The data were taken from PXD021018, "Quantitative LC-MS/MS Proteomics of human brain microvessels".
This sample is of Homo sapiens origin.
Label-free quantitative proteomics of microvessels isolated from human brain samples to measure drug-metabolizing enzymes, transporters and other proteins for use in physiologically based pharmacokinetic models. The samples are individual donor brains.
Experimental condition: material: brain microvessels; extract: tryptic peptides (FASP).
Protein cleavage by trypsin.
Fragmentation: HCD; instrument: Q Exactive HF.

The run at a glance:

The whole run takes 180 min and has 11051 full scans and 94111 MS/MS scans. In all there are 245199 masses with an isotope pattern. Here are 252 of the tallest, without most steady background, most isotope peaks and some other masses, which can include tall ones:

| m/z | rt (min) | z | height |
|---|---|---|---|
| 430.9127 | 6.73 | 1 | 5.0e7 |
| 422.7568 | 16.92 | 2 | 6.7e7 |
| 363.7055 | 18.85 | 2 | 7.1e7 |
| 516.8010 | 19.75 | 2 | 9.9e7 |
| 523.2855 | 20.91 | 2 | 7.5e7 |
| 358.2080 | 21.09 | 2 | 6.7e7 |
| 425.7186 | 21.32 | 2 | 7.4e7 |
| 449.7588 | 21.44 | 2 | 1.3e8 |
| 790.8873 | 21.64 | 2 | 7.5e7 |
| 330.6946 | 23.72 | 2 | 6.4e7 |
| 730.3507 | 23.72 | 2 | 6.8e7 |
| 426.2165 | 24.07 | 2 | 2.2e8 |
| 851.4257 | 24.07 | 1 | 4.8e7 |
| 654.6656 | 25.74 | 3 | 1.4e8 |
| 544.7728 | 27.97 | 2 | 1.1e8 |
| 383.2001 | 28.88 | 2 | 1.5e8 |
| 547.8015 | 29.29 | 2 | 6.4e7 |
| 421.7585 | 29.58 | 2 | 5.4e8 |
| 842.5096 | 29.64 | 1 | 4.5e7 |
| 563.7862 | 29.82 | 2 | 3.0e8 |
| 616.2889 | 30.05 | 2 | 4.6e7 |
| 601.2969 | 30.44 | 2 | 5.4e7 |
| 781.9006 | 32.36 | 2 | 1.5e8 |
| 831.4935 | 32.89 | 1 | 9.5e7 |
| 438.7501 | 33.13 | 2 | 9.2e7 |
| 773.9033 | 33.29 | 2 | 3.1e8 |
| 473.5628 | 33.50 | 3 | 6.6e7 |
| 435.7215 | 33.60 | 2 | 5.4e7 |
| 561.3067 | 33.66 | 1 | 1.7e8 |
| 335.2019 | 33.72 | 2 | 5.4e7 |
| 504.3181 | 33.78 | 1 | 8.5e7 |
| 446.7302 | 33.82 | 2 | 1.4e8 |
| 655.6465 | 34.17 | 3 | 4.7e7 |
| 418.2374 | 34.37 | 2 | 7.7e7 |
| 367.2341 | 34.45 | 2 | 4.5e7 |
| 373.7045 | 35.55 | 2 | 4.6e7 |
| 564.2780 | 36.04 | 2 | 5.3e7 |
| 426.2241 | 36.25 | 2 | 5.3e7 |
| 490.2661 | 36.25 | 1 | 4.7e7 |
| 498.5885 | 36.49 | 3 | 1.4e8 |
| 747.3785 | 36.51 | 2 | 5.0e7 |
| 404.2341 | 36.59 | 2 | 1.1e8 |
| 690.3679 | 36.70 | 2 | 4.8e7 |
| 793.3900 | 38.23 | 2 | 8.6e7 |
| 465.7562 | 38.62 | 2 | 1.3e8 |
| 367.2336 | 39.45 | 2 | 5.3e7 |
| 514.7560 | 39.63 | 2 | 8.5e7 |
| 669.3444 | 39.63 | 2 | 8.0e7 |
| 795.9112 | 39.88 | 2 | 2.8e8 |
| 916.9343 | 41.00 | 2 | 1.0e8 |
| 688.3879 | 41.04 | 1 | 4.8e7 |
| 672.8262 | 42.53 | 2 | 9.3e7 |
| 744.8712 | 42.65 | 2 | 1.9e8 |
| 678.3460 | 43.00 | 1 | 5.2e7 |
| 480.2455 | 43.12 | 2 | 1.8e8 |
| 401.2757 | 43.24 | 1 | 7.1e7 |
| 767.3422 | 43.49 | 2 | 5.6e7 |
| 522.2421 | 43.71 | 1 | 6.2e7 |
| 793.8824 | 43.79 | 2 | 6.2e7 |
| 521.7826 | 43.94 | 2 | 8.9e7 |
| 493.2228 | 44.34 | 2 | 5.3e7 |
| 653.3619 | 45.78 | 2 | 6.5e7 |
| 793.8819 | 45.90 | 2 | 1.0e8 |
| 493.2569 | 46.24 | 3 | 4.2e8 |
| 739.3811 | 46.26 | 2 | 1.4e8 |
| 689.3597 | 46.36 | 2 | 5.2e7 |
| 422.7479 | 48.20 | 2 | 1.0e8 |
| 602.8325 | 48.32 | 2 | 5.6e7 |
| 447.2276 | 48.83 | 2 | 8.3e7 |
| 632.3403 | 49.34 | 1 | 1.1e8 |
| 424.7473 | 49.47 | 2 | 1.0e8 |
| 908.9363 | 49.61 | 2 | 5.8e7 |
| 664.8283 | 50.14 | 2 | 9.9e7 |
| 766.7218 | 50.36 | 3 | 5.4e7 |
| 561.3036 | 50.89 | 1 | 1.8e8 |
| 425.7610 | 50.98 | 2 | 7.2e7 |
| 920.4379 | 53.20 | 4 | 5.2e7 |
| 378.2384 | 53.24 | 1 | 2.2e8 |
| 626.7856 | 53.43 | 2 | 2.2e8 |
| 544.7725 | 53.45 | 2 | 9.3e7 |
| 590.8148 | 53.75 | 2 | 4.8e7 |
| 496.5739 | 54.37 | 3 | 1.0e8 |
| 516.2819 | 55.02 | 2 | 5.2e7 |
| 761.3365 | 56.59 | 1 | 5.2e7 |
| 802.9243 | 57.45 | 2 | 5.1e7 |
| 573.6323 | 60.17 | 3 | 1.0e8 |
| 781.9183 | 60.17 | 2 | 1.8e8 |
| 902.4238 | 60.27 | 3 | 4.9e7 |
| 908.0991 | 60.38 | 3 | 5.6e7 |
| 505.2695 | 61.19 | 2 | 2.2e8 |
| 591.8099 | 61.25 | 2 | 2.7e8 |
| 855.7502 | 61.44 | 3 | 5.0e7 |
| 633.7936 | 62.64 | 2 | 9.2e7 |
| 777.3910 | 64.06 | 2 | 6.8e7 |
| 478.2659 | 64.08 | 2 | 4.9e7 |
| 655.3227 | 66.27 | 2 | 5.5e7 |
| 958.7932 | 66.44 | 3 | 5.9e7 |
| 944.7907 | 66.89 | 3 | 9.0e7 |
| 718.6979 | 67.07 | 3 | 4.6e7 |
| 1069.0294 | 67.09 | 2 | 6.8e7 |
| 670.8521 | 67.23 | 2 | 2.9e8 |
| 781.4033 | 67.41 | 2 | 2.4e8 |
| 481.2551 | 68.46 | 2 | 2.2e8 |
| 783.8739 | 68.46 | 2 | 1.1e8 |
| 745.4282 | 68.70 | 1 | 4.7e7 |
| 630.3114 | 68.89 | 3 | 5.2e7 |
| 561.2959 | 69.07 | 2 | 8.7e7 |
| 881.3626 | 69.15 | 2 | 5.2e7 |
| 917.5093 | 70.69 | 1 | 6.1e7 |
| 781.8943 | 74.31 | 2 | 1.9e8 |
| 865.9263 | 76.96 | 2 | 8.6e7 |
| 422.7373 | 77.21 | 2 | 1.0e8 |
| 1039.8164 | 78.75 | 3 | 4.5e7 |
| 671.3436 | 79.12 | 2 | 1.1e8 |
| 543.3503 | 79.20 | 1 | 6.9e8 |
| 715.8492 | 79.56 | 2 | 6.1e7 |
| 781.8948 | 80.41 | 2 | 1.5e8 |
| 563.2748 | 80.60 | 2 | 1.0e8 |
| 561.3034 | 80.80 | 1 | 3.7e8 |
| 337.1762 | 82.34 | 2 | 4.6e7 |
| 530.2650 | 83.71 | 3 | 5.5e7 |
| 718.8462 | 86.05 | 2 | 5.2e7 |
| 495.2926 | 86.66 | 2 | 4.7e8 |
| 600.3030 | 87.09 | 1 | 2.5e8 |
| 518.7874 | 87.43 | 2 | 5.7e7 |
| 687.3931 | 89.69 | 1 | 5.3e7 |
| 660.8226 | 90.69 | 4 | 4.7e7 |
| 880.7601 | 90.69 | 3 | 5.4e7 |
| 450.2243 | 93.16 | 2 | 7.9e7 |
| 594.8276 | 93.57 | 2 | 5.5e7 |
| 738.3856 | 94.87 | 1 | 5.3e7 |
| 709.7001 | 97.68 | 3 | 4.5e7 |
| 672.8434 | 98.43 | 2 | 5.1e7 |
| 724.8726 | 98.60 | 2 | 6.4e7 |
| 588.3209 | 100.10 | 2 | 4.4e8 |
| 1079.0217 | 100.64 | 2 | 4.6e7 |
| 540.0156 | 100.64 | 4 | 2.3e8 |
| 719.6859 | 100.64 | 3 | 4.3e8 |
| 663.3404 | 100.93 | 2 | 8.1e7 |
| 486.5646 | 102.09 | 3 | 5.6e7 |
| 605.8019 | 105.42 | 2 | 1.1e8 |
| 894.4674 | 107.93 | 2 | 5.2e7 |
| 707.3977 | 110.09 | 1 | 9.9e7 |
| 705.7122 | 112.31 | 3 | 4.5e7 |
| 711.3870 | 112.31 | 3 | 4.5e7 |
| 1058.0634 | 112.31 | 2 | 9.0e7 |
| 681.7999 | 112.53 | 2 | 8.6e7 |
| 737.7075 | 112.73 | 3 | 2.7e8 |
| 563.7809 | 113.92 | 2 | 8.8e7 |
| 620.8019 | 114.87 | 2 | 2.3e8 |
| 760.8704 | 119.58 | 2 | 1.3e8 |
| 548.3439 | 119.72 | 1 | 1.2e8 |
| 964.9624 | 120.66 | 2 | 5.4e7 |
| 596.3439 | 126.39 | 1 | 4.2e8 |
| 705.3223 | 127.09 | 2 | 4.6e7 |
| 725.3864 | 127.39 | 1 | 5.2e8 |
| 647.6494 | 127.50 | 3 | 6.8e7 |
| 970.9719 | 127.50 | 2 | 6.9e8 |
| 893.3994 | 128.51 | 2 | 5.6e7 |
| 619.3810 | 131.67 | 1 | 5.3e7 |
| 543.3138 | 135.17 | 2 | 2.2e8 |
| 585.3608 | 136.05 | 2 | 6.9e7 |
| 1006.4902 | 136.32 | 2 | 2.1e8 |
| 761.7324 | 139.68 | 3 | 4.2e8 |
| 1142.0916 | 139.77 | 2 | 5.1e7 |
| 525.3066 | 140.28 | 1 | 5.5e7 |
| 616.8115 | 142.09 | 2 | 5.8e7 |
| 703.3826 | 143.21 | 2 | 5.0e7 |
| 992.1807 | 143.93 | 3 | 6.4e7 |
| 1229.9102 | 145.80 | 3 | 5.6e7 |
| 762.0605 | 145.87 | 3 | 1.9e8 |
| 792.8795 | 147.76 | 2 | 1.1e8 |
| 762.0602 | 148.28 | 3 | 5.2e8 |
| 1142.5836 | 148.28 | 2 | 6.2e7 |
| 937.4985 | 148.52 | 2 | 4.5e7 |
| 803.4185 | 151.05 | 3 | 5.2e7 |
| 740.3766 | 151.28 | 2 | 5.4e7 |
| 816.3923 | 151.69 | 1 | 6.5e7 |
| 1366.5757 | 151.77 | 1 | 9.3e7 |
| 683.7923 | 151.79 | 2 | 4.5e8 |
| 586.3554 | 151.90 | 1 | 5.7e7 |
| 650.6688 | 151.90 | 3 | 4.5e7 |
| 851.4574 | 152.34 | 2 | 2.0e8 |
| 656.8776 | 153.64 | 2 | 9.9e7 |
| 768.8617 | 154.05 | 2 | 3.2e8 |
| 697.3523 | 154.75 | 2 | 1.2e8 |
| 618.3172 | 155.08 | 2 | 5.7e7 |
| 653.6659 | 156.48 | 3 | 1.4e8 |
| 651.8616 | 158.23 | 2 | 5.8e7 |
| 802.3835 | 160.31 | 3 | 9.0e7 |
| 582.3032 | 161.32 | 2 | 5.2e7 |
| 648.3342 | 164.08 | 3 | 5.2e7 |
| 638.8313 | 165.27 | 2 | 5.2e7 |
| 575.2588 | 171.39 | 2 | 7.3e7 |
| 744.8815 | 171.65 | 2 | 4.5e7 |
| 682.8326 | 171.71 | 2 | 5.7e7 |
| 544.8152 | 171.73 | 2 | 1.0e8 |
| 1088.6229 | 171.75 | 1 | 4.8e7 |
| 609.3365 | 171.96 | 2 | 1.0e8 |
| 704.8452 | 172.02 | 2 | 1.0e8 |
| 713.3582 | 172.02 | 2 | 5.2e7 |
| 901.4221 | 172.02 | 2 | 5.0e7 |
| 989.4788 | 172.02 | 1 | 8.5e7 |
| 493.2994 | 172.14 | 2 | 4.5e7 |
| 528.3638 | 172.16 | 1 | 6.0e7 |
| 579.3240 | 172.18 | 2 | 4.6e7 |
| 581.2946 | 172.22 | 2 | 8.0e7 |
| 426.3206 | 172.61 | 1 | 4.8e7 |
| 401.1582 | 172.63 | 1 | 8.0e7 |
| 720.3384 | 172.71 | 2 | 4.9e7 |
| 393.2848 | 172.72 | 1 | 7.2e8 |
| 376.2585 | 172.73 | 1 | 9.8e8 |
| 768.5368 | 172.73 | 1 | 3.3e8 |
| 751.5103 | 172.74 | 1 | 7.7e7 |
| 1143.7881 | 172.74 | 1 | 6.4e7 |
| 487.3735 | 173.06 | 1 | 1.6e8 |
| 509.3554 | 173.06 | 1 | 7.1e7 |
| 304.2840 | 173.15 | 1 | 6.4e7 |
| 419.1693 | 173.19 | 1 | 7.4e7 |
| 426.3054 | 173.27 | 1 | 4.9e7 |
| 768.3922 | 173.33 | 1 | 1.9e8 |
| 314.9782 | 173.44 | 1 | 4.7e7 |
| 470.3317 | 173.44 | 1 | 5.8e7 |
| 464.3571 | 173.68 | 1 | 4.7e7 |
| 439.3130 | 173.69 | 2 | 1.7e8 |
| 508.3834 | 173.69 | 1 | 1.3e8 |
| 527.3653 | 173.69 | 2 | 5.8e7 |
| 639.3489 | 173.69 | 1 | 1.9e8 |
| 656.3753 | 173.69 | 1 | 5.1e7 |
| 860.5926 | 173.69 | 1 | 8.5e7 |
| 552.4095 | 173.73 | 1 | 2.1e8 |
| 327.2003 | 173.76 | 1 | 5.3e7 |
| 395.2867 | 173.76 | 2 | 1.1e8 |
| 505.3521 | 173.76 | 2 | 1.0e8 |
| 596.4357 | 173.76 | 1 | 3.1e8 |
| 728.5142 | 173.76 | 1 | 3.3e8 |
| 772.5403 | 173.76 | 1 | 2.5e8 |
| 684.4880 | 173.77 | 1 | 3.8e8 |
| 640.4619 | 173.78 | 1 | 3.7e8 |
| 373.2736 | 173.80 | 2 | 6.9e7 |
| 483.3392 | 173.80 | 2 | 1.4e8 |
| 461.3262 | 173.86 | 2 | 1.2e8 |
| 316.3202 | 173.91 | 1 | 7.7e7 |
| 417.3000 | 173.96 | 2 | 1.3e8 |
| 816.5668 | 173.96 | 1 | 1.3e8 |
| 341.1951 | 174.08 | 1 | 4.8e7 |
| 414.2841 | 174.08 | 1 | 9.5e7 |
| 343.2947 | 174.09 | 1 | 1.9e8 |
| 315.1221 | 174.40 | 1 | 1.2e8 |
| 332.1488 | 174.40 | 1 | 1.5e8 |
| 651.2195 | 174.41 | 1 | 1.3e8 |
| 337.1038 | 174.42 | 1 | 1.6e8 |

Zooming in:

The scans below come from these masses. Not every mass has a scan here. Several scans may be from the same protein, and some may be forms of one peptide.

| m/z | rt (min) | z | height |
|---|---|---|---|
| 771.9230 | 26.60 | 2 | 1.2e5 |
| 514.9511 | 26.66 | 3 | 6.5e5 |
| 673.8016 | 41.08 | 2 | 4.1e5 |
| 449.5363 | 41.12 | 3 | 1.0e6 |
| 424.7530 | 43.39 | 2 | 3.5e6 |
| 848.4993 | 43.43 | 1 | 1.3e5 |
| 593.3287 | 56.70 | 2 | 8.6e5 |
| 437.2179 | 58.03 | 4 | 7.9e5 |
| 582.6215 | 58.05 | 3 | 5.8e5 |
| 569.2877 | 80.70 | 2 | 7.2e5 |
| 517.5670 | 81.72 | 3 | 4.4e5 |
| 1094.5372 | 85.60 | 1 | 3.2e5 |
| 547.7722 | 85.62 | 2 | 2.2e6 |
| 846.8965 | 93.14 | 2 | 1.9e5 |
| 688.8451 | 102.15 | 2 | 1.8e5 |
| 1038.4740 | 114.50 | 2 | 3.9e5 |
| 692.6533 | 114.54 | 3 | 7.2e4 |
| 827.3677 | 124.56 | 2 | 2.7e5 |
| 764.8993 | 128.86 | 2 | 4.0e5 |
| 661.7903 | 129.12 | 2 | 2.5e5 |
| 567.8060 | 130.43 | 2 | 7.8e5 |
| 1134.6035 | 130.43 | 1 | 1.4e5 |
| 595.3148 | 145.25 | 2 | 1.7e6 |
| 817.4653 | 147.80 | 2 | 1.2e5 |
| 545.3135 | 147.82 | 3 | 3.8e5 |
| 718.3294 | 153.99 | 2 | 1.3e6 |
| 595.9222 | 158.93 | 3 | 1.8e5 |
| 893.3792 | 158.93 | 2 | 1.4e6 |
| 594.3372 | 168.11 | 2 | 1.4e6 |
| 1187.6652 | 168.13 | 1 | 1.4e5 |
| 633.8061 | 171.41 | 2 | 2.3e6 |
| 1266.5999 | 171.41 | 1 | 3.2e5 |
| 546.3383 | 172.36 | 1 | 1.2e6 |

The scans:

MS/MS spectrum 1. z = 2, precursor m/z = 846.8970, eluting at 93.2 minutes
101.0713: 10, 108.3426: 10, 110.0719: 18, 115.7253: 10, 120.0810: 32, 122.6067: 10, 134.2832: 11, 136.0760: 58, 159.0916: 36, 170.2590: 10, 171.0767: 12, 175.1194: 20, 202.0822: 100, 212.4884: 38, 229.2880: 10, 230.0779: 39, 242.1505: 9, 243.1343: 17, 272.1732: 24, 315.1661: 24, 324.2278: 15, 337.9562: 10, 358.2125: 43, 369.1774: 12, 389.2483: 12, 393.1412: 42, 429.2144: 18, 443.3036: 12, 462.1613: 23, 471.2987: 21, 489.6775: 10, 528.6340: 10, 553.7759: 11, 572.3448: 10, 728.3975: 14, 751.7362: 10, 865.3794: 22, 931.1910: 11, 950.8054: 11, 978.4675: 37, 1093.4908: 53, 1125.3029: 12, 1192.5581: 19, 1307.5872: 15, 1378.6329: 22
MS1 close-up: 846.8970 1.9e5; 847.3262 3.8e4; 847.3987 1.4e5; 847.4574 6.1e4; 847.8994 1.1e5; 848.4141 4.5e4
Call: SNLADVDLSC[Carbamidomethyl]NDLTR
Confidence: high, 99%
Alternatives: nothing close
From: Protein flightless-1 homolog (FLII, Q13045)
Interpreted peaks:
175.12 y1 +R
389.25 y3 +LT
865.38 y7
978.47 y8 +L
1093.49 y9 +D
1192.56 y10 +V
1307.59 y11 +D
1378.63 y12 +A
202.08 b2 +SN
315.17 b3 +L
369.18 b4-NH3

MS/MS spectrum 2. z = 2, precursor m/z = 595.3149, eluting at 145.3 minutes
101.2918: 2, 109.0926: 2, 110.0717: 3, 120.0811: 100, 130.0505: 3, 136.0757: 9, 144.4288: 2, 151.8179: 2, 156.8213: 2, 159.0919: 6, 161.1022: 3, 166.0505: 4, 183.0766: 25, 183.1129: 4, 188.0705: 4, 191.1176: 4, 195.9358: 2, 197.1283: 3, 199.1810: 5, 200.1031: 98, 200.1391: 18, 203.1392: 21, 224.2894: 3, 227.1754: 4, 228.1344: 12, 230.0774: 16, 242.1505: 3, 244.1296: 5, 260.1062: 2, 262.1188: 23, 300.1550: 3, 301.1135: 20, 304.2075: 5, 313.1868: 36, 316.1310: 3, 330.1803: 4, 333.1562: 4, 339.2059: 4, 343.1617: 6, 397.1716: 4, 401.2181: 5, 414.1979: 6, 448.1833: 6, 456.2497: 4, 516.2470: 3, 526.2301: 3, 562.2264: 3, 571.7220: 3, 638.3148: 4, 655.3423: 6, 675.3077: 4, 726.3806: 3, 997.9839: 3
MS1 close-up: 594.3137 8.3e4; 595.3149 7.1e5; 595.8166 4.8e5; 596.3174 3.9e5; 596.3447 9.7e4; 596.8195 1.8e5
Call: AQIINDAFNLA
Confidence: high, 99%
Alternatives: nothing close
From: Aminopeptidase N (ANPEP, P15144)
Interpreted peaks:
203.14 y2 +LA
200.10 b2 +AQ
313.19 b3 +I
655.34 b6 +IND
726.38 b7 +A
300.16 y3-NH3
183.08 b2-NH3
638.31 b6-NH3
199.18 internal-II-CO
200.14 internal-IN-CO
227.18 internal-II
228.13 internal-IN
230.08 internal-ND
242.15 internal-QI
262.12 internal-FN
301.11 internal-NDA
333.16 internal-AFN
343.16 internal-IND
414.20 internal-INDA
448.18 internal-NDAF
120.08 imm(F)

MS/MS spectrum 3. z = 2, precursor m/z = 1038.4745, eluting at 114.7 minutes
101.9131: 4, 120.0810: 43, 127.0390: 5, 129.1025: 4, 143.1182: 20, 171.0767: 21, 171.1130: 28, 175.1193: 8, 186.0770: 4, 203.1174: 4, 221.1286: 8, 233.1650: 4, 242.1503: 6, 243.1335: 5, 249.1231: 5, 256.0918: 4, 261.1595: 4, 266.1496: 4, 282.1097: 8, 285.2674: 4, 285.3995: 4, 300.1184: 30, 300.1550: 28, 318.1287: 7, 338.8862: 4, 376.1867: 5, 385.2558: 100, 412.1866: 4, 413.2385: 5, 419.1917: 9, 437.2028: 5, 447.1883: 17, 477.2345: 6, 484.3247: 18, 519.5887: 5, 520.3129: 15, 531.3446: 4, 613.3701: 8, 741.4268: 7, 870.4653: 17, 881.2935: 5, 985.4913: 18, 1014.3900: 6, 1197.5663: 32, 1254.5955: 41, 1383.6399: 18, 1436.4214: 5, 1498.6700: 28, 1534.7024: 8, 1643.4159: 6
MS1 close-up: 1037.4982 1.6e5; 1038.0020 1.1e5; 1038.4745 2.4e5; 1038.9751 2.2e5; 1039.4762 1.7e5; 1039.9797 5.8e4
Call: ESTFLDEGPDDEQEVPLR
Confidence: high, 99%
Alternatives: nothing close
From: Microtubule-associated protein 1A (MAP1A, P78559)
Interpreted peaks:
175.12 y1 +R
385.26 y3 +PL
484.32 y4 +V
613.37 y5 +E
741.43 y6 +Q
870.47 y7 +E
985.49 y8 +D
1197.57 y10 +PD
1254.60 y11 +G
1383.64 y12 +E
1498.67 y13 +D
318.13 b3 +EST
300.12 b3-H2O
447.19 b4-H2O
221.13 internal-TF-CO
233.17 internal-FL-CO
249.12 internal-TF
261.16 internal-FL
376.19 internal-FLD
477.23 internal-TFLD
120.08 imm(F)

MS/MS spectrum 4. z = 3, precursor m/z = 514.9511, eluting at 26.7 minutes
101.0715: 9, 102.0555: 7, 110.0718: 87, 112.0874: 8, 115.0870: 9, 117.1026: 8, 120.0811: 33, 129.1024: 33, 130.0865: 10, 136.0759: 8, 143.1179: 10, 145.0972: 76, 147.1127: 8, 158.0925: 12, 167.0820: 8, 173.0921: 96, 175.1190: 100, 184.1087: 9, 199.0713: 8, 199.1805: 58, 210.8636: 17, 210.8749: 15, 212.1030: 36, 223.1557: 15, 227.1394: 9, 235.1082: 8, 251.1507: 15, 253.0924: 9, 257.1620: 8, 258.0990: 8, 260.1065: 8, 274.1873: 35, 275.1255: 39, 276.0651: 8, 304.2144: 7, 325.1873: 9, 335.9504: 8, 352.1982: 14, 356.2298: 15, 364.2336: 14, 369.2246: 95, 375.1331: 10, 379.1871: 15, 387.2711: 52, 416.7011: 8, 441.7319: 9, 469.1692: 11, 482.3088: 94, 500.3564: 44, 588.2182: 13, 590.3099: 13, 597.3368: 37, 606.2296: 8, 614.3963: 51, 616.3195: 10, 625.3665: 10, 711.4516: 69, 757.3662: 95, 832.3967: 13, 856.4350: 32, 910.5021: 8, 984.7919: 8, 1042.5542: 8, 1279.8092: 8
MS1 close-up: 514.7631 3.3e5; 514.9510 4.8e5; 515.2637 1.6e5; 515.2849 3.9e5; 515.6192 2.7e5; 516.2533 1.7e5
Call: IIHHDSEPNLLVR
Confidence: high, 99%
Alternatives: nothing close
From: AP-2 complex subunit alpha-2 (AP2A2, O94973)
Interpreted peaks:
175.12 y1 +R
274.19 y2 +V
387.27 y3 +L
500.36 y4 +L
614.40 y5 +N
711.45 y6 +P
356.23 y6++
1042.55 y9 +DSE
590.31 y10++ +H
364.23 b3 +IIH
251.15 b4++ +H
616.32 b5 +D
832.40 b7 +SE
416.70 b7++
158.09 y1-NH3
257.16 y2-NH3
910.50 y8-NH3
199.18 a2
325.19 internal-PNL
469.17 internal-HDSE
102.06 imm(E)
110.07 imm(H)
112.09 imm(R-NH3)

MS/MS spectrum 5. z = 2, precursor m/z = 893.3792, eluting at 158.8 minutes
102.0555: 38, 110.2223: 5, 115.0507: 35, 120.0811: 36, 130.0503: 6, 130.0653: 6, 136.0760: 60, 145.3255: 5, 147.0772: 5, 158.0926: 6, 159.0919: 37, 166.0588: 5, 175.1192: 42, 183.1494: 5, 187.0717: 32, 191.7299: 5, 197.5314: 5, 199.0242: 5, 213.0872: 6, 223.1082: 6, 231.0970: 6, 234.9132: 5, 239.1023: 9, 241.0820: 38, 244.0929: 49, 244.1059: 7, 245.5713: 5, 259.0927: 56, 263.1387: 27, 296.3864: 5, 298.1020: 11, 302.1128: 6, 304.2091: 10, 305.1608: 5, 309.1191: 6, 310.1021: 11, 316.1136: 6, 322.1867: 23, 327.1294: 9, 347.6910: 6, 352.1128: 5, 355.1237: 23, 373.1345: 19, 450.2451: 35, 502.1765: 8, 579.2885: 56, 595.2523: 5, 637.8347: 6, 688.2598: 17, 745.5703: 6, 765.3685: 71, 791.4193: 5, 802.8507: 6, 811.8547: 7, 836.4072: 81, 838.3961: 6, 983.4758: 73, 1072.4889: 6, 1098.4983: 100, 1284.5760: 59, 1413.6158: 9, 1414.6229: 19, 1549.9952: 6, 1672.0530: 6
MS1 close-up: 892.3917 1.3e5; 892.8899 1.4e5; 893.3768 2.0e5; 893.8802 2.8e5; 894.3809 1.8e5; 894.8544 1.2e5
Call: GGEEEWDFAWEQFR
Confidence: high, 99%
Alternatives: nothing close
From: Aminopeptidase N (ANPEP, P15144)
Interpreted peaks:
175.12 y1 +R
322.19 y2 +F
450.25 y3 +Q
579.29 y4 +E
765.37 y5 +W
836.41 y6 +A
983.48 y7 +F
1098.50 y8 +D
1284.58 y9 +W
1413.62 y10 +E
115.05 b2 +GG
244.09 b3 +E
373.13 b4 +E
502.18 b5 +E
688.26 b6 +W
158.09 y1-NH3
305.16 y2-NH3
355.12 b4-H2O
187.07 internal-GE
231.10 internal-EE-CO
241.08 internal-EE-H2O
259.09 internal-EE
298.10 internal-GEE-H2O
302.11 internal-WD
316.11 internal-GEE
102.06 imm(E)
120.08 imm(F)
159.09 imm(W)

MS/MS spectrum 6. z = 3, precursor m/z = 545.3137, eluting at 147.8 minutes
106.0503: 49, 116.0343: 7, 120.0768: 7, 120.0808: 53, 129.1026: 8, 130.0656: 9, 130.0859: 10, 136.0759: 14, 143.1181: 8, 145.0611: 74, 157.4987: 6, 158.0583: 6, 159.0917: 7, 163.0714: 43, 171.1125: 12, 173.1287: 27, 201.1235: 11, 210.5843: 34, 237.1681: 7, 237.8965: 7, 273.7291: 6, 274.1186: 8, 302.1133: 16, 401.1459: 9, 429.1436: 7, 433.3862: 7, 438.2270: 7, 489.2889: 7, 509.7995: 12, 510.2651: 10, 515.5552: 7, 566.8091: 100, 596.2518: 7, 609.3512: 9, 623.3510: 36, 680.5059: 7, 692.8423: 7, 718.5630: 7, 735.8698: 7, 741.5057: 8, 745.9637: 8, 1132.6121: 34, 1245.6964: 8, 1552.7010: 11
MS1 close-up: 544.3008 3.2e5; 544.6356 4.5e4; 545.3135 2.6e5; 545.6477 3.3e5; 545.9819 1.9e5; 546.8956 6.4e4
Call: LSLHRPALEDLLLGS
Confidence: fairly high, 85%
Alternatives: nothing close
From: Immunoglobulin alpha-2 heavy chain (P0DOX2) (or a close relative)
Interpreted peaks:
106.05 y1 +S
163.07 y2 +G
201.12 b2 +LS
1132.61 b10
566.81 b10++
1245.70 b11 +L
623.35 b11++
145.06 y2-H2O
173.13 a2
143.12 internal-LG-CO
171.11 internal-LG

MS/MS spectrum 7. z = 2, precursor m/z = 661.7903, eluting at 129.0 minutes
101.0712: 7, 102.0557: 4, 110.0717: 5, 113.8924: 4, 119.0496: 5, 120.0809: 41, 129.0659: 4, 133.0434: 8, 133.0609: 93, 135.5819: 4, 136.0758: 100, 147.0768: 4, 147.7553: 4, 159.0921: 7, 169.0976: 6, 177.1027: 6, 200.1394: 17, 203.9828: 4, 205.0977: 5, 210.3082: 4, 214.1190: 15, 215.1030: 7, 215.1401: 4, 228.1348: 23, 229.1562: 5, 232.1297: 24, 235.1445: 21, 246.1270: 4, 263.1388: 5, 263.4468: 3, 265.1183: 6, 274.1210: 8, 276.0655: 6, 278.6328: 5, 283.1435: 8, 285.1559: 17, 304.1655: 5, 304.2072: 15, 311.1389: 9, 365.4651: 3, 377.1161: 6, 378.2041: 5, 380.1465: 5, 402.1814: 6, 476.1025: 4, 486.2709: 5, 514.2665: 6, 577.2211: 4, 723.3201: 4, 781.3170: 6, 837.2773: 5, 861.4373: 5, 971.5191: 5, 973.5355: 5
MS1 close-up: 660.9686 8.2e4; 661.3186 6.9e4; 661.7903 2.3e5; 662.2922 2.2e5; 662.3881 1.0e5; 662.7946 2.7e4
Call: YTDC[Carbamidomethyl]LQFYVN
Confidence: high, 98%
Alternatives: nothing close
From: Reticulon-1 (RTN1, Q16799)
Interpreted peaks:
133.06 y1 +N
232.13 y2 +V
265.12 b2 +YT
380.15 b3 +D
781.32 b6 +C[Carbamidomethyl]LQ
214.12 y2-H2O
215.10 y2-NH3
235.14 internal-YV-CO
246.13 internal-C[Carbamidomethyl]L-CO
263.14 internal-YV
274.12 internal-C[Carbamidomethyl]L
276.07 internal-DC[Carbamidomethyl]
283.14 internal-FY-CO
311.14 internal-FY
377.12 internal-TDC[Carbamidomethyl]
402.18 internal-C[Carbamidomethyl]LQ
101.07 imm(Q)
120.08 imm(F)
133.04 imm(C(cam))
136.08 imm(Y)

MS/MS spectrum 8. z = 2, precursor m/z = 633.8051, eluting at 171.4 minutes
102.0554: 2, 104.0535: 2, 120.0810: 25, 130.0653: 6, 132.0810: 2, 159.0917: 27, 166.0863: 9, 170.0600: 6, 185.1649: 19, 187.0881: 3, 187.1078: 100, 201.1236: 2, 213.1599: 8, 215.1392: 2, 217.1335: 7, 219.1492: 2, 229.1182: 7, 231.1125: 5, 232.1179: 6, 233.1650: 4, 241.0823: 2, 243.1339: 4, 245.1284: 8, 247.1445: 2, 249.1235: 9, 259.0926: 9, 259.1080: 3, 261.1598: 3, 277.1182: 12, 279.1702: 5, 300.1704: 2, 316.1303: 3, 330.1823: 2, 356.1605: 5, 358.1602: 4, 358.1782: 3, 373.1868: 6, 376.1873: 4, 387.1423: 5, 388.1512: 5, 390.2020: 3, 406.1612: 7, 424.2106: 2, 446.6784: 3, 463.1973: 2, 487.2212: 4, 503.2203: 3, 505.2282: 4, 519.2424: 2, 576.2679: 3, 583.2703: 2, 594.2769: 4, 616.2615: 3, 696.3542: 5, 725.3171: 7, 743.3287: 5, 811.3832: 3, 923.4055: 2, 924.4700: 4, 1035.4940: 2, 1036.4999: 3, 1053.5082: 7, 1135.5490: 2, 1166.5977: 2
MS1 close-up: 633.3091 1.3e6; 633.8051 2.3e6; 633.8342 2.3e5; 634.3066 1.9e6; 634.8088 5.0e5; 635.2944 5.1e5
Call: EFVEEFIWPA
Confidence: high, 99%
Alternatives: nothing close
From: Argininosuccinate synthase (ASS1, P00966)
Interpreted peaks:
187.11 y2 +PA
373.19 y3 +W
277.12 b2 +EF
376.19 b3 +V
505.23 b4 +E
259.11 b2-H2O
358.18 b3-H2O
487.22 b4-H2O
616.26 b5-H2O
102.06 a1
249.12 a2
201.12 internal-VE-CO
219.15 internal-FV-CO
229.12 internal-VE
233.17 internal-FI-CO
241.08 internal-EE-H2O
247.14 internal-FV
259.09 internal-EE
261.16 internal-FI
300.17 internal-IW
358.16 internal-VEE
388.15 internal-EEF-H2O
390.20 internal-EFI
406.16 internal-EEF
519.24 internal-EEFI
120.08 imm(F)
159.09 imm(W)

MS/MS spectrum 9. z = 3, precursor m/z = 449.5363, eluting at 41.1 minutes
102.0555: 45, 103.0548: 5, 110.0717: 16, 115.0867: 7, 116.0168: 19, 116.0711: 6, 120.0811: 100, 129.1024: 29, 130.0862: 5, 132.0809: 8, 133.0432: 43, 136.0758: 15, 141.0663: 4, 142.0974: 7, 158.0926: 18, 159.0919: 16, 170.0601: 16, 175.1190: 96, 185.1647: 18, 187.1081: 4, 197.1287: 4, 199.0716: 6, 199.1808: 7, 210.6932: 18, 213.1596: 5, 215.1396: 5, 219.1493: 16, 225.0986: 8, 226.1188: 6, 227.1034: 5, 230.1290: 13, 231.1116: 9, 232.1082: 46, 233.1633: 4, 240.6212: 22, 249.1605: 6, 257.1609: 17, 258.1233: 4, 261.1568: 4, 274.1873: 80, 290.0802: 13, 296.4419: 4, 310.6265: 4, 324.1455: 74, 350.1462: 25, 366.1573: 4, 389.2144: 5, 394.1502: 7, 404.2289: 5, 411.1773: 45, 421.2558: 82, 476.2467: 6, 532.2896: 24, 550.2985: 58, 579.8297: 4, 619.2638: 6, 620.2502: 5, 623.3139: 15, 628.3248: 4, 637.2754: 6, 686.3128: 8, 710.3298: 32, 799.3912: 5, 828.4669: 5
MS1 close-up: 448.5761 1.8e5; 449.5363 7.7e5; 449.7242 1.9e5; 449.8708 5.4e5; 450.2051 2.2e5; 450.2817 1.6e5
Call: WHSPEC[Carbamidomethyl]EFVR
Confidence: high, 99%
Alternatives: nothing close
From: Argininosuccinate synthase (ASS1, P00966)
Interpreted peaks:
175.12 y1 +R
274.19 y2 +V
421.26 y3 +F
550.30 y4 +E
710.33 y5 +C[Carbamidomethyl]
324.15 b2 +WH
411.18 b3 +S
637.28 b5 +PE
158.09 y1-NH3
257.16 y2-NH3
404.23 y3-NH3
532.29 y4-H2O
619.26 b5-H2O
225.10 internal-HS
227.10 internal-PE
290.08 internal-EC[Carbamidomethyl]
102.06 imm(E)
110.07 imm(H)
120.08 imm(F)
133.04 imm(C(cam))
159.09 imm(W)

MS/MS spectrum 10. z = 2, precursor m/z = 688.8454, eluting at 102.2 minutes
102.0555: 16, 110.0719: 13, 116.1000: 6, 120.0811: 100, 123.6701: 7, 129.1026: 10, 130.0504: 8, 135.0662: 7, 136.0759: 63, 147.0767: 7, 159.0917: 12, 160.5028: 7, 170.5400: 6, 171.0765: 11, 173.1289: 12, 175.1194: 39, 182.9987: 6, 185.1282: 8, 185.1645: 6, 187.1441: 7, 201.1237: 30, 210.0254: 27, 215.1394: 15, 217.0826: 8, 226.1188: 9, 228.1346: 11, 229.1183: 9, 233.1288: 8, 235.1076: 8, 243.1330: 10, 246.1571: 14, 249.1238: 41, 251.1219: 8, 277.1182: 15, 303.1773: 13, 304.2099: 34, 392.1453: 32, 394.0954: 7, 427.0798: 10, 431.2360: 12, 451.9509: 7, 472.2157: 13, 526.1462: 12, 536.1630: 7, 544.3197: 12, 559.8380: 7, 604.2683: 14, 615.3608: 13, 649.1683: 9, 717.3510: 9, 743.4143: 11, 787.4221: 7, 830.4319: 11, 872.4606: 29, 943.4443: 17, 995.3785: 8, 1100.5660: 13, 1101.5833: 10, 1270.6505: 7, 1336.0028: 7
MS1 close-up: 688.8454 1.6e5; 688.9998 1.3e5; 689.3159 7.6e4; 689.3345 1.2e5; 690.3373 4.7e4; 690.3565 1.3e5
Call: FEDLEQALQQR
Confidence: high, 99%
Alternatives: nothing close
From: Tripartite motif-containing protein 3 (TRIM3, O75382)
Interpreted peaks:
175.12 y1 +R
303.18 y2 +Q
431.24 y3 +Q
544.32 y4 +L
615.36 y5 +A
743.41 y6 +Q
872.46 y7 +E
1100.57 y9 +DL
277.12 b2 +FE
392.15 b3 +D
249.12 a2
102.06 imm(E)
120.08 imm(F)

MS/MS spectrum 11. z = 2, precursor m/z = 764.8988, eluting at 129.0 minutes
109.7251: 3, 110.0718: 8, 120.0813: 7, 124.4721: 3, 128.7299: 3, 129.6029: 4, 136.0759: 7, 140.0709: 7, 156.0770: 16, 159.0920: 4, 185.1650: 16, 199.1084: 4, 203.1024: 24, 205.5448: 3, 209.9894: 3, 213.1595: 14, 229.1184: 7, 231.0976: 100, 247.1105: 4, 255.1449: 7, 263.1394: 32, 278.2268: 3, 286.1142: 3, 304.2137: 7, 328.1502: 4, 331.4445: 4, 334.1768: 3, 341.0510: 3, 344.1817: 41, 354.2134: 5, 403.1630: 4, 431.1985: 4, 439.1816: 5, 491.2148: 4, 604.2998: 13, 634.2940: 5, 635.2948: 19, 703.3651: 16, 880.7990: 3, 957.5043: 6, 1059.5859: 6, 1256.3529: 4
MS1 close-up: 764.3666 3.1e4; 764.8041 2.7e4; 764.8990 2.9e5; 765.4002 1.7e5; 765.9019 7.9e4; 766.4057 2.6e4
Call: TELVEPTEYLVVH
Confidence: high, 99%
Alternatives: nothing close
From: Aminopeptidase N (ANPEP, P15144)
Interpreted peaks:
156.08 y1 +H
255.14 y2 +V
354.21 y3 +V
957.50 y8
231.10 b2 +TE
344.18 b3 +L
203.10 a2
185.17 internal-LV-CO
199.11 internal-PT
213.16 internal-LV
229.12 internal-VE
328.15 internal-EPT
491.21 internal-PTEY
604.30 internal-PTEYL
703.37 internal-PTEYLV
110.07 imm(H)
136.08 imm(Y)

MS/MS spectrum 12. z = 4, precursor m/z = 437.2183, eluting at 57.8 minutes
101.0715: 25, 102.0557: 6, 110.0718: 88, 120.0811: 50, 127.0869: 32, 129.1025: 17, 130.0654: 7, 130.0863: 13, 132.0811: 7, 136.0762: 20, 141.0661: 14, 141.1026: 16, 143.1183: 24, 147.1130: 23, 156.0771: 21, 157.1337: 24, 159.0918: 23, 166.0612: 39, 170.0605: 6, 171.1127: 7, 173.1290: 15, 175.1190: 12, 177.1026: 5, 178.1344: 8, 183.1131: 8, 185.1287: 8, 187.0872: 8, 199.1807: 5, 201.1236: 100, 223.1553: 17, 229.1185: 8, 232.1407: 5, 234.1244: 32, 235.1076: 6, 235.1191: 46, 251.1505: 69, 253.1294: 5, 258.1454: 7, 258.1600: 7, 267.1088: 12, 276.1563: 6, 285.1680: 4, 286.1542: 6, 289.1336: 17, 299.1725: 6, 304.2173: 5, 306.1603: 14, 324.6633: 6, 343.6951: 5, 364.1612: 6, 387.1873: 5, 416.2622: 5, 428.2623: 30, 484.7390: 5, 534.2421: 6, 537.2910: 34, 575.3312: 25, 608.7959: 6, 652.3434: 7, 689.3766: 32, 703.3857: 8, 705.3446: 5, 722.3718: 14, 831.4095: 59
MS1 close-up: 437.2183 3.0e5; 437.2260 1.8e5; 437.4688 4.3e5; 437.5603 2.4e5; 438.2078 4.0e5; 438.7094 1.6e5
Call: VWFPHELDGQGARPH
Confidence: fairly high, 85%
Alternatives: nothing close
From: Microtubule-associated protein 1A (MAP1A, P78559)
Interpreted peaks:
156.08 y1 +H
253.13 y2 +P
537.29 y5 +GAR
722.37 y7 +GQ
608.80 y11++
286.15 b2 +VW
235.12 y2-H2O
324.66 y6-NH3++
705.34 y7-NH3
258.16 a2
285.17 internal-GAR
364.16 internal-PHE
101.07 imm(Q)
102.06 imm(E)
110.07 imm(H)
120.08 imm(F)
159.09 imm(W)

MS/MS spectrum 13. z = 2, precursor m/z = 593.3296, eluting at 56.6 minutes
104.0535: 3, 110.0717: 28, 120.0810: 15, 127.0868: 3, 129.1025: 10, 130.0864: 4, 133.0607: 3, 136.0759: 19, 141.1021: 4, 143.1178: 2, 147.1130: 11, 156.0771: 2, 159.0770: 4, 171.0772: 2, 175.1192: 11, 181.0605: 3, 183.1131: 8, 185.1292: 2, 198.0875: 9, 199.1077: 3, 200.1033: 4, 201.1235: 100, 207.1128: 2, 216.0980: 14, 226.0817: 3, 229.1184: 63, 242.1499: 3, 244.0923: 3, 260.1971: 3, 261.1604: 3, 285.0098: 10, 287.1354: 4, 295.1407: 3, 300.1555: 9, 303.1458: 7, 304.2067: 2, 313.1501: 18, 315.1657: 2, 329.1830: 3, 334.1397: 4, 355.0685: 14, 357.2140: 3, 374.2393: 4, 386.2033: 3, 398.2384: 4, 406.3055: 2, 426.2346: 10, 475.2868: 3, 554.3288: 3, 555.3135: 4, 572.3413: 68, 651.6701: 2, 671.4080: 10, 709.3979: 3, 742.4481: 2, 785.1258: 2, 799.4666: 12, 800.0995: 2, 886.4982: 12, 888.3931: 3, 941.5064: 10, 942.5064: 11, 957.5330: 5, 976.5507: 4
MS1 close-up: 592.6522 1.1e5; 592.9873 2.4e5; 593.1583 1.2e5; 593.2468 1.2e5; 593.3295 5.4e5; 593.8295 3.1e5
Call: DLASGAVPTNLK
Confidence: high, 99%
Alternatives: nothing close
From: Microtubule-associated protein 1A (MAP1A, P78559)
Interpreted peaks:
147.11 y1 +K
260.20 y2 +L
374.24 y3 +N
475.29 y4 +T
572.34 y5 +P
671.41 y6 +V
742.45 y7 +A
799.47 y8 +G
886.50 y9 +S
957.53 y10 +A
229.12 b2 +DL
300.16 b3 +A
129.10 y1-H2O
130.09 y1-NH3
357.21 y3-NH3
554.33 y5-H2O
555.31 y5-NH3
201.12 a2
159.08 internal-AS
185.13 internal-LA
198.09 internal-TN-H2O
199.11 internal-PT
216.10 internal-TN
287.14 internal-ASGA
295.14 internal-PTN-H2O
313.15 internal-PTN
315.17 internal-SGAV
329.18 internal-TNL
426.23 internal-PTNL

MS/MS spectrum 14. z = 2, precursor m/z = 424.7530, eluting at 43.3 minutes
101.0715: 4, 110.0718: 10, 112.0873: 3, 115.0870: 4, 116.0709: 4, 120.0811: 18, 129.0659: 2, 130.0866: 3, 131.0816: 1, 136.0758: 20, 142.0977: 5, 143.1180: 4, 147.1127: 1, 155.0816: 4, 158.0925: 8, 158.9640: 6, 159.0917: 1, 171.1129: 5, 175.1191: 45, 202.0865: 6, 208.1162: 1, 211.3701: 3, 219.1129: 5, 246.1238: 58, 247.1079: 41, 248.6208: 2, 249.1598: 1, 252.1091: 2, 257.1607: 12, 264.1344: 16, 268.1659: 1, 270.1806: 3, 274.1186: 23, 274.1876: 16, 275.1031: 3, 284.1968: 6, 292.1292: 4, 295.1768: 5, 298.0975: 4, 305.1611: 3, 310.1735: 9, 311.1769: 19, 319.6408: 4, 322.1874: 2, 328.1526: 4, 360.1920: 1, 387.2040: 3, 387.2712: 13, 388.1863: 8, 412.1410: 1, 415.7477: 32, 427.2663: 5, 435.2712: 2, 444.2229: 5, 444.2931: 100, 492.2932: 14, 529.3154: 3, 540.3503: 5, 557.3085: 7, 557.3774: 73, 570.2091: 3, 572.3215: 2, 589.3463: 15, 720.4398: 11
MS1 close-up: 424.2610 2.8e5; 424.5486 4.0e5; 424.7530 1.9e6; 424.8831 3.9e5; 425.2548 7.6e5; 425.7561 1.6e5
Call: QYLGLVR
Confidence: high, 99%
Alternatives: nothing close
From: Reticulon-1 (RTN1, Q16799)
Interpreted peaks:
175.12 y1 +R
274.19 y2 +V
387.27 y3 +L
444.29 y4 +G
557.38 y5 +L
720.44 y6 +Y
292.13 b2 +QY
158.09 y1-NH3
257.16 y2-NH3
427.27 y4-NH3
540.35 y5-NH3
274.12 b2-H2O
275.10 b2-NH3
387.20 b3-H2O
388.19 b3-NH3
444.22 b4-H2O
557.31 b5-H2O
101.07 a1
264.13 a2
415.75 precursor-H2O++
143.12 internal-LG-CO
171.11 internal-LG
270.18 internal-GLV
284.20 internal-LGL
112.09 imm(R-NH3)
136.08 imm(Y)

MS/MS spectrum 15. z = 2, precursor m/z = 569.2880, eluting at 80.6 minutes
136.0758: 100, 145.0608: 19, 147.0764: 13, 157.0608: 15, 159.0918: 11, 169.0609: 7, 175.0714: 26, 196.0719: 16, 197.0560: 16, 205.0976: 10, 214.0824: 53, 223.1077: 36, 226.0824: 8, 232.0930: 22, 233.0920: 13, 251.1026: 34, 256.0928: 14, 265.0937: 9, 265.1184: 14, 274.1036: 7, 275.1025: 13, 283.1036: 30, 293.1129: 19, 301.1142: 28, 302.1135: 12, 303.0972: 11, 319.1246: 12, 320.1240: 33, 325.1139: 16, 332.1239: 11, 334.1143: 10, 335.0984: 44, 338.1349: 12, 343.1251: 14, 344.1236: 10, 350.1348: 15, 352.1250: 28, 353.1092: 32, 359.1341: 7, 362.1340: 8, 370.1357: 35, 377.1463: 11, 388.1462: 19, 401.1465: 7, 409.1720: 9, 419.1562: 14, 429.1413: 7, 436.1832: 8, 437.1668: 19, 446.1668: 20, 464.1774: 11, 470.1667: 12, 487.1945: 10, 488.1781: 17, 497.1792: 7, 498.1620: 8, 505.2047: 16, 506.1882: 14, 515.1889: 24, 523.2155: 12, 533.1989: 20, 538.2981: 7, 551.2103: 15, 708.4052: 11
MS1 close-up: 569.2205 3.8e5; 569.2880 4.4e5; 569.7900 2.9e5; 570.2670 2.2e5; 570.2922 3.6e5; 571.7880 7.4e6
Call: ENWGLVTYR
Confidence: low, 50%
Alternatives: nothing close
From: Aminopeptidase N (ANPEP, P15144) (or a close relative), if the peptide is right
Interpreted peaks:
538.30 y4
708.41 y6 +GL
487.19 b4
226.08 b2-H2O
470.17 b4-NH3
136.08 imm(Y)
159.09 imm(W)

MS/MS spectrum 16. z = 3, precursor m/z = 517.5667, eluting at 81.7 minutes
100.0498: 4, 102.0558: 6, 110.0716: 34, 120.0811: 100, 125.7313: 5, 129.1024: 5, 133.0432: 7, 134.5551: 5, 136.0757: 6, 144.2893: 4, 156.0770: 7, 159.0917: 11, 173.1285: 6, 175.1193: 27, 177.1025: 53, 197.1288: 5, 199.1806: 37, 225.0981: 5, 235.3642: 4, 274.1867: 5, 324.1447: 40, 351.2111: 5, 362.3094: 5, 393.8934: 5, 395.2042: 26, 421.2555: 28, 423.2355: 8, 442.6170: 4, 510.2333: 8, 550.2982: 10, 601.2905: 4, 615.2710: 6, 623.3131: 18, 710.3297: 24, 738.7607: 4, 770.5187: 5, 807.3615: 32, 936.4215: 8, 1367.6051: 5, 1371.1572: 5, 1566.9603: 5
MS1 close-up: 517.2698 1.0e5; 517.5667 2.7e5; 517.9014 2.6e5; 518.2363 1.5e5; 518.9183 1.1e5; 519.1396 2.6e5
Relative to scan 9, the neutral mass is about 204.09 Da heavier. The peaks in common include scan 9's y1, y2, y3, y4 and y5. Shifted by that mass: that scan's b3 to 615.27 (b5 here).
Call: GFWHSPEC[Carbamidomethyl]EFVR
Confidence: high, 99%
Alternatives: nothing close
From: Argininosuccinate synthase (ASS1, P00966)
Interpreted peaks:
175.12 y1 +R
274.19 y2 +V
421.26 y3 +F
550.30 y4 +E
710.33 y5 +C[Carbamidomethyl]
936.42 y7 +PE
615.27 b5
177.10 a2
225.10 internal-HS
324.14 internal-WH
102.06 imm(E)
110.07 imm(H)
120.08 imm(F)
133.04 imm(C(cam))
159.09 imm(W)

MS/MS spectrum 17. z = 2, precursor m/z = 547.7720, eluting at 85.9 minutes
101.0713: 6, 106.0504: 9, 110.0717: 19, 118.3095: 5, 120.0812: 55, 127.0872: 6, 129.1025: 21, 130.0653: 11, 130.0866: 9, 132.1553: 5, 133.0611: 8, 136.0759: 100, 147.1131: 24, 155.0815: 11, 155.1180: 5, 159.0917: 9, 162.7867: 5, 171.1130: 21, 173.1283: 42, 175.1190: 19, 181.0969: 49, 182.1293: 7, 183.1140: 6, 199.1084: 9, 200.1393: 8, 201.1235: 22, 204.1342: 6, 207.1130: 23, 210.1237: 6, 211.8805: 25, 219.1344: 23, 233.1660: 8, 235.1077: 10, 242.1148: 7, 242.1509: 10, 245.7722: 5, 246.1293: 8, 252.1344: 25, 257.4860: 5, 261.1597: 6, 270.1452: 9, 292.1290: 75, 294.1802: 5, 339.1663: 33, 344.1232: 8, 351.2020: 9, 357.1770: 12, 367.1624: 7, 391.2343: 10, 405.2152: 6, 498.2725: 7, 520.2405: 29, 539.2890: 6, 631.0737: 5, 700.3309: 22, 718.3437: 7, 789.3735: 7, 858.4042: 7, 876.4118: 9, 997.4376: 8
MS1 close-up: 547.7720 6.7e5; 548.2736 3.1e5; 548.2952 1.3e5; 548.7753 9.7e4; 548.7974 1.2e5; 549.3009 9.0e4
Call: YQLDPTASIS
Confidence: high, 99%
Alternatives: nothing close
From: Non-selective voltage-gated ion channel VDAC2 (VDAC2, P45880)
Interpreted peaks:
106.05 y1 +S
219.13 y2 +I
292.13 b2 +YQ
405.22 b3 +L
520.24 b4 +D
718.34 b6 +PT
789.37 b7 +A
876.41 b8 +S
201.12 y2-H2O
700.33 b6-H2O
858.40 b8-H2O
252.13 internal-PTA-H2O
270.15 internal-PTA
357.18 internal-QLD
101.07 imm(Q)
136.08 imm(Y)

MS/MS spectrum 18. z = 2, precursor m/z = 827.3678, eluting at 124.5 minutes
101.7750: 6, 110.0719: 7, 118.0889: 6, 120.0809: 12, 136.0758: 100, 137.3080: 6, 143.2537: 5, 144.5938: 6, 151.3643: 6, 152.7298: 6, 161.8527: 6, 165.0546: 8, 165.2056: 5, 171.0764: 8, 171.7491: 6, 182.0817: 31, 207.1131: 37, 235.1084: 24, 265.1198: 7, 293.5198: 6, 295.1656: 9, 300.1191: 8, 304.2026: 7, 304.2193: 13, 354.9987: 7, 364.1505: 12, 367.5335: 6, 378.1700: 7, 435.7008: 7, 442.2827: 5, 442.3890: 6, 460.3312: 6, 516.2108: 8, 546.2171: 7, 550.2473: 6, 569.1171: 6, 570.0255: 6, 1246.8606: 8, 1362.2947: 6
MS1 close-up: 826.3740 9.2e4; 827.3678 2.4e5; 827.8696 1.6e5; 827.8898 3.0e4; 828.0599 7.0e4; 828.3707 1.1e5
Call: SFESTVGQGSDTYIY
Confidence: medium, 70%
Alternatives: nothing close
From: Cation-dependent mannose-6-phosphate receptor (M6PR, P20645), if the peptide is right
Interpreted peaks:
182.08 y1 +Y
295.17 y2 +I
235.11 b2 +SF
364.15 b3 +E
207.11 a2
265.12 internal-TY
120.08 imm(F)
136.08 imm(Y)

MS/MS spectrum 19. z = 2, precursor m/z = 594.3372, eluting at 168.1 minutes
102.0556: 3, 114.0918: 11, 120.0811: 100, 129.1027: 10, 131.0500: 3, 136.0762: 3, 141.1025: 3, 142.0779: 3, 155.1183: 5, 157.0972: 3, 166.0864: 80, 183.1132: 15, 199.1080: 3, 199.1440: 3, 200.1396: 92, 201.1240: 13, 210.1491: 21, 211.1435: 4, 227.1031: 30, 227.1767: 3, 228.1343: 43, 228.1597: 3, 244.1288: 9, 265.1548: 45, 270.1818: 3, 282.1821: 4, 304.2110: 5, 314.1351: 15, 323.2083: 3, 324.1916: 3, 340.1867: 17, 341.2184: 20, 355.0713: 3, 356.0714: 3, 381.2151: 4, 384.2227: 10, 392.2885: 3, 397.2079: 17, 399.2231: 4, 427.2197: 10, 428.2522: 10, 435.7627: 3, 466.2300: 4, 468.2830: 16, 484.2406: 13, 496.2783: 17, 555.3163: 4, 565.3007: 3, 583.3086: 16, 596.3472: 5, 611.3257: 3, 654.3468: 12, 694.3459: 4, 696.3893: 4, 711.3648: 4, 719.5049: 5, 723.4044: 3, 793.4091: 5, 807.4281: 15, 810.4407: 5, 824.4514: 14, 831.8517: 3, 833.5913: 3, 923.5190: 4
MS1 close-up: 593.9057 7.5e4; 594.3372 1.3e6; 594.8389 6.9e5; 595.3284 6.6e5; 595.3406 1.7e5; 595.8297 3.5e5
Call: NLISPELGVVF
Confidence: high, 98%
Alternatives: nothing close
From: Microtubule-associated protein 1A (MAP1A, P78559)
Interpreted peaks:
166.09 y1 +F
265.15 y2 +V
228.13 b2 +NL
341.22 b3 +I
428.25 b4 +S
654.35 b6 +PE
824.45 b8 +LG
923.52 b9 +V
323.21 b3-H2O
324.19 b3-NH3
807.43 b8-NH3
200.14 a2
129.10 internal-GV-CO
157.10 internal-GV
183.11 internal-IS-H2O
199.11 internal-PE-CO
199.14 internal-VV
201.12 internal-IS
227.10 internal-PE
227.18 internal-LI
270.18 internal-LGV
314.14 internal-SPE
340.19 internal-PEL
397.21 internal-PELG
399.22 internal-ELGV
427.22 internal-ISPE
496.28 internal-PELGV
102.06 imm(E)
120.08 imm(F)

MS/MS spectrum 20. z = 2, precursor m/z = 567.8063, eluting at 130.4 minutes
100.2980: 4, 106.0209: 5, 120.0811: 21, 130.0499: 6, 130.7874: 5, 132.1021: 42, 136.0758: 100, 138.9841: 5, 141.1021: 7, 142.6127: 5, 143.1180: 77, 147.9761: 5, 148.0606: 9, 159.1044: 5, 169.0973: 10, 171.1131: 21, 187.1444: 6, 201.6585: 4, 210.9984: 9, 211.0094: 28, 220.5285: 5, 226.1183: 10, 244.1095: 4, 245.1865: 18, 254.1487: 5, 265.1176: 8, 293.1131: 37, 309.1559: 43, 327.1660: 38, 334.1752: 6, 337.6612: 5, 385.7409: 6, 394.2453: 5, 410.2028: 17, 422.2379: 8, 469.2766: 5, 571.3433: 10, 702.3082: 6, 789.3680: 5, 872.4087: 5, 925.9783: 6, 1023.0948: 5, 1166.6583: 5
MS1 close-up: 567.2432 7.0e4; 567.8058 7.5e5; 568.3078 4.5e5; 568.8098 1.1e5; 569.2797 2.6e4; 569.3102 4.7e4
Call: GIYETPAGTIL
Confidence: high, 99%
Alternatives: nothing close
From: Argininosuccinate synthase (ASS1, P00966)
Interpreted peaks:
132.10 y1 +L
245.19 y2 +I
571.34 y6
171.11 b2 +GI
334.18 b3 +Y
789.37 b8
872.41 b9-H2O
143.12 a2
141.10 internal-PA-CO
169.10 internal-PA
226.12 internal-PAG
265.12 internal-YE-CO
293.11 internal-YE
327.17 internal-TPAG
136.08 imm(Y)

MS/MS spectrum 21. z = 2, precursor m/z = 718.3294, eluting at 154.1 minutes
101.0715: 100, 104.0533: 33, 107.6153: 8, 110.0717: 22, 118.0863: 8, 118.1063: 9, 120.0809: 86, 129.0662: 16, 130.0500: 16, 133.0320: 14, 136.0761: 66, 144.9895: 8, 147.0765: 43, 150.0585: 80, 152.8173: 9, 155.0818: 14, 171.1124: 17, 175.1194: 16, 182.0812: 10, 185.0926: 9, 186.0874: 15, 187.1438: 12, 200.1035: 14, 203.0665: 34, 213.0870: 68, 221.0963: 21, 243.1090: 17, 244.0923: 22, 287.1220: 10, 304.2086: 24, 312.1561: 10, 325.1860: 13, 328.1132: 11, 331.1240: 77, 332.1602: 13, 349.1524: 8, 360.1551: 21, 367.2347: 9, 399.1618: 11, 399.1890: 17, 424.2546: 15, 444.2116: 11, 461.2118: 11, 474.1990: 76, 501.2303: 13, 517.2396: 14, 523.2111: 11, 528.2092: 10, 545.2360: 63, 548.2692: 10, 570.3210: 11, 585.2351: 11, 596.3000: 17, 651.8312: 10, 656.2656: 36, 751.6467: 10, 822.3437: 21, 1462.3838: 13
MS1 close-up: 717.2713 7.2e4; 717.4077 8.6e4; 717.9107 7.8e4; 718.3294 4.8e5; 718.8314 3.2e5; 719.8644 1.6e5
Call: SDQIGLPDFNAGAM
Confidence: high, 99%
Alternatives: nothing close
From: Aminopeptidase N (ANPEP, P15144)
Interpreted peaks:
150.06 y1 +M
221.10 y2 +A
349.15 y4 +AG
822.34 y8
203.07 b2 +SD
331.12 b3 +Q
444.21 b4 +I
501.23 b5 +G
596.30 b6-H2O
200.10 internal-AGA
243.11 internal-NAG
360.16 internal-PDF
474.20 internal-PDFN
545.24 internal-PDFNA
101.07 imm(Q)
104.05 imm(M)
120.08 imm(F)

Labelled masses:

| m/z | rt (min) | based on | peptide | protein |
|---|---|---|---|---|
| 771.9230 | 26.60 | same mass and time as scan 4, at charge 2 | IIHHDSEPNLLVR | AP2A2 |
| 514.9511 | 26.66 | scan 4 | IIHHDSEPNLLVR | AP2A2 |
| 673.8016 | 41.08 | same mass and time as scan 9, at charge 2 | WHSPEC[Carbamidomethyl]EFVR | ASS1 |
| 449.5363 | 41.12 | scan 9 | WHSPEC[Carbamidomethyl]EFVR | ASS1 |
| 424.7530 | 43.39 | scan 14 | QYLGLVR | RTN1 |
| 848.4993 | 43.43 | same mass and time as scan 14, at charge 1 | QYLGLVR | RTN1 |
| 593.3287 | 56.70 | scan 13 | DLASGAVPTNLK | MAP1A |
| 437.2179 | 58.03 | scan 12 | VWFPHELDGQGARPH | MAP1A |
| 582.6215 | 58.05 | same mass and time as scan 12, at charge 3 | VWFPHELDGQGARPH | MAP1A |
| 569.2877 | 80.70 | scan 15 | ENWGLVTYR (only a guess) | ANPEP (or a close relative), if the peptide is right |
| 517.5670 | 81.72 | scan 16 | GFWHSPEC[Carbamidomethyl]EFVR | ASS1 |
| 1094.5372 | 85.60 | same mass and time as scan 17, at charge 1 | YQLDPTASIS | VDAC2 |
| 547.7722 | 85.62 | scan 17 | YQLDPTASIS | VDAC2 |
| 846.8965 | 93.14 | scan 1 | SNLADVDLSC[Carbamidomethyl]NDLTR | FLII |
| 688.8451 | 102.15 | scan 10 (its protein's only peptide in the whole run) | FEDLEQALQQR | TRIM3 (rests on one peptide) |
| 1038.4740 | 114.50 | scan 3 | ESTFLDEGPDDEQEVPLR | MAP1A |
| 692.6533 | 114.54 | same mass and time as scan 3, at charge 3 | ESTFLDEGPDDEQEVPLR | MAP1A |
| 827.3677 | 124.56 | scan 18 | SFESTVGQGSDTYIY (uncertain) | M6PR, if the peptide is right |
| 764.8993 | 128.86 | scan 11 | TELVEPTEYLVVH | ANPEP |
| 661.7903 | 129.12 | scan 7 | YTDC[Carbamidomethyl]LQFYVN | RTN1 |
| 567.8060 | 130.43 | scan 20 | GIYETPAGTIL | ASS1 |
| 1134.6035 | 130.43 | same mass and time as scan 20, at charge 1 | GIYETPAGTIL | ASS1 |
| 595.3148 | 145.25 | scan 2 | AQIINDAFNLA | ANPEP |
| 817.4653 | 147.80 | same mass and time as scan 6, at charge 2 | LSLHRPALEDLLLGS | Immunoglobulin alpha-2 heavy chain (P0DOX2) (or a close relative) |
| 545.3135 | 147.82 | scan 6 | LSLHRPALEDLLLGS | Immunoglobulin alpha-2 heavy chain (P0DOX2) (or a close relative) |
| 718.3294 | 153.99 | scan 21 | SDQIGLPDFNAGAM | ANPEP |
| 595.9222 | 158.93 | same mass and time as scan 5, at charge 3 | GGEEEWDFAWEQFR | ANPEP |
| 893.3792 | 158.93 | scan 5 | GGEEEWDFAWEQFR | ANPEP |
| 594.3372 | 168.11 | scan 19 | NLISPELGVVF | MAP1A |
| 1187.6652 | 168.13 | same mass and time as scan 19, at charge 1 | NLISPELGVVF | MAP1A |
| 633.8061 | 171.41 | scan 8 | EFVEEFIWPA | ASS1 |
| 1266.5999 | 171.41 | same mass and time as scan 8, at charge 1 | EFVEEFIWPA | ASS1 |
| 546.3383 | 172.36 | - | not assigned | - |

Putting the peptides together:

- Scans 2, 5, 11 and 21: 4 peptides of Aminopeptidase N (ANPEP, P15144). These scans cover residues 153-165, 341-354, 659-669 and 804-817 of its 967 residues. Scan 15 may belong here too.
- Scans 3, 12, 13 and 19: 4 peptides of Microtubule-associated protein 1A (MAP1A, P78559). These scans cover residues 126-136, 298-309, 1706-1720 and 1726-1743 of its 2803 residues.
- Scans 7 and 14: 2 peptides of Reticulon-1 (RTN1, Q16799). These scans cover residues 675-684 and 748-754 of its 776 residues.
- Scans 8, 9, 16 and 20: 4 peptides of Argininosuccinate synthase (ASS1, P00966). These scans cover residues 67-76, 280-290 and 324-335 of its 412 residues.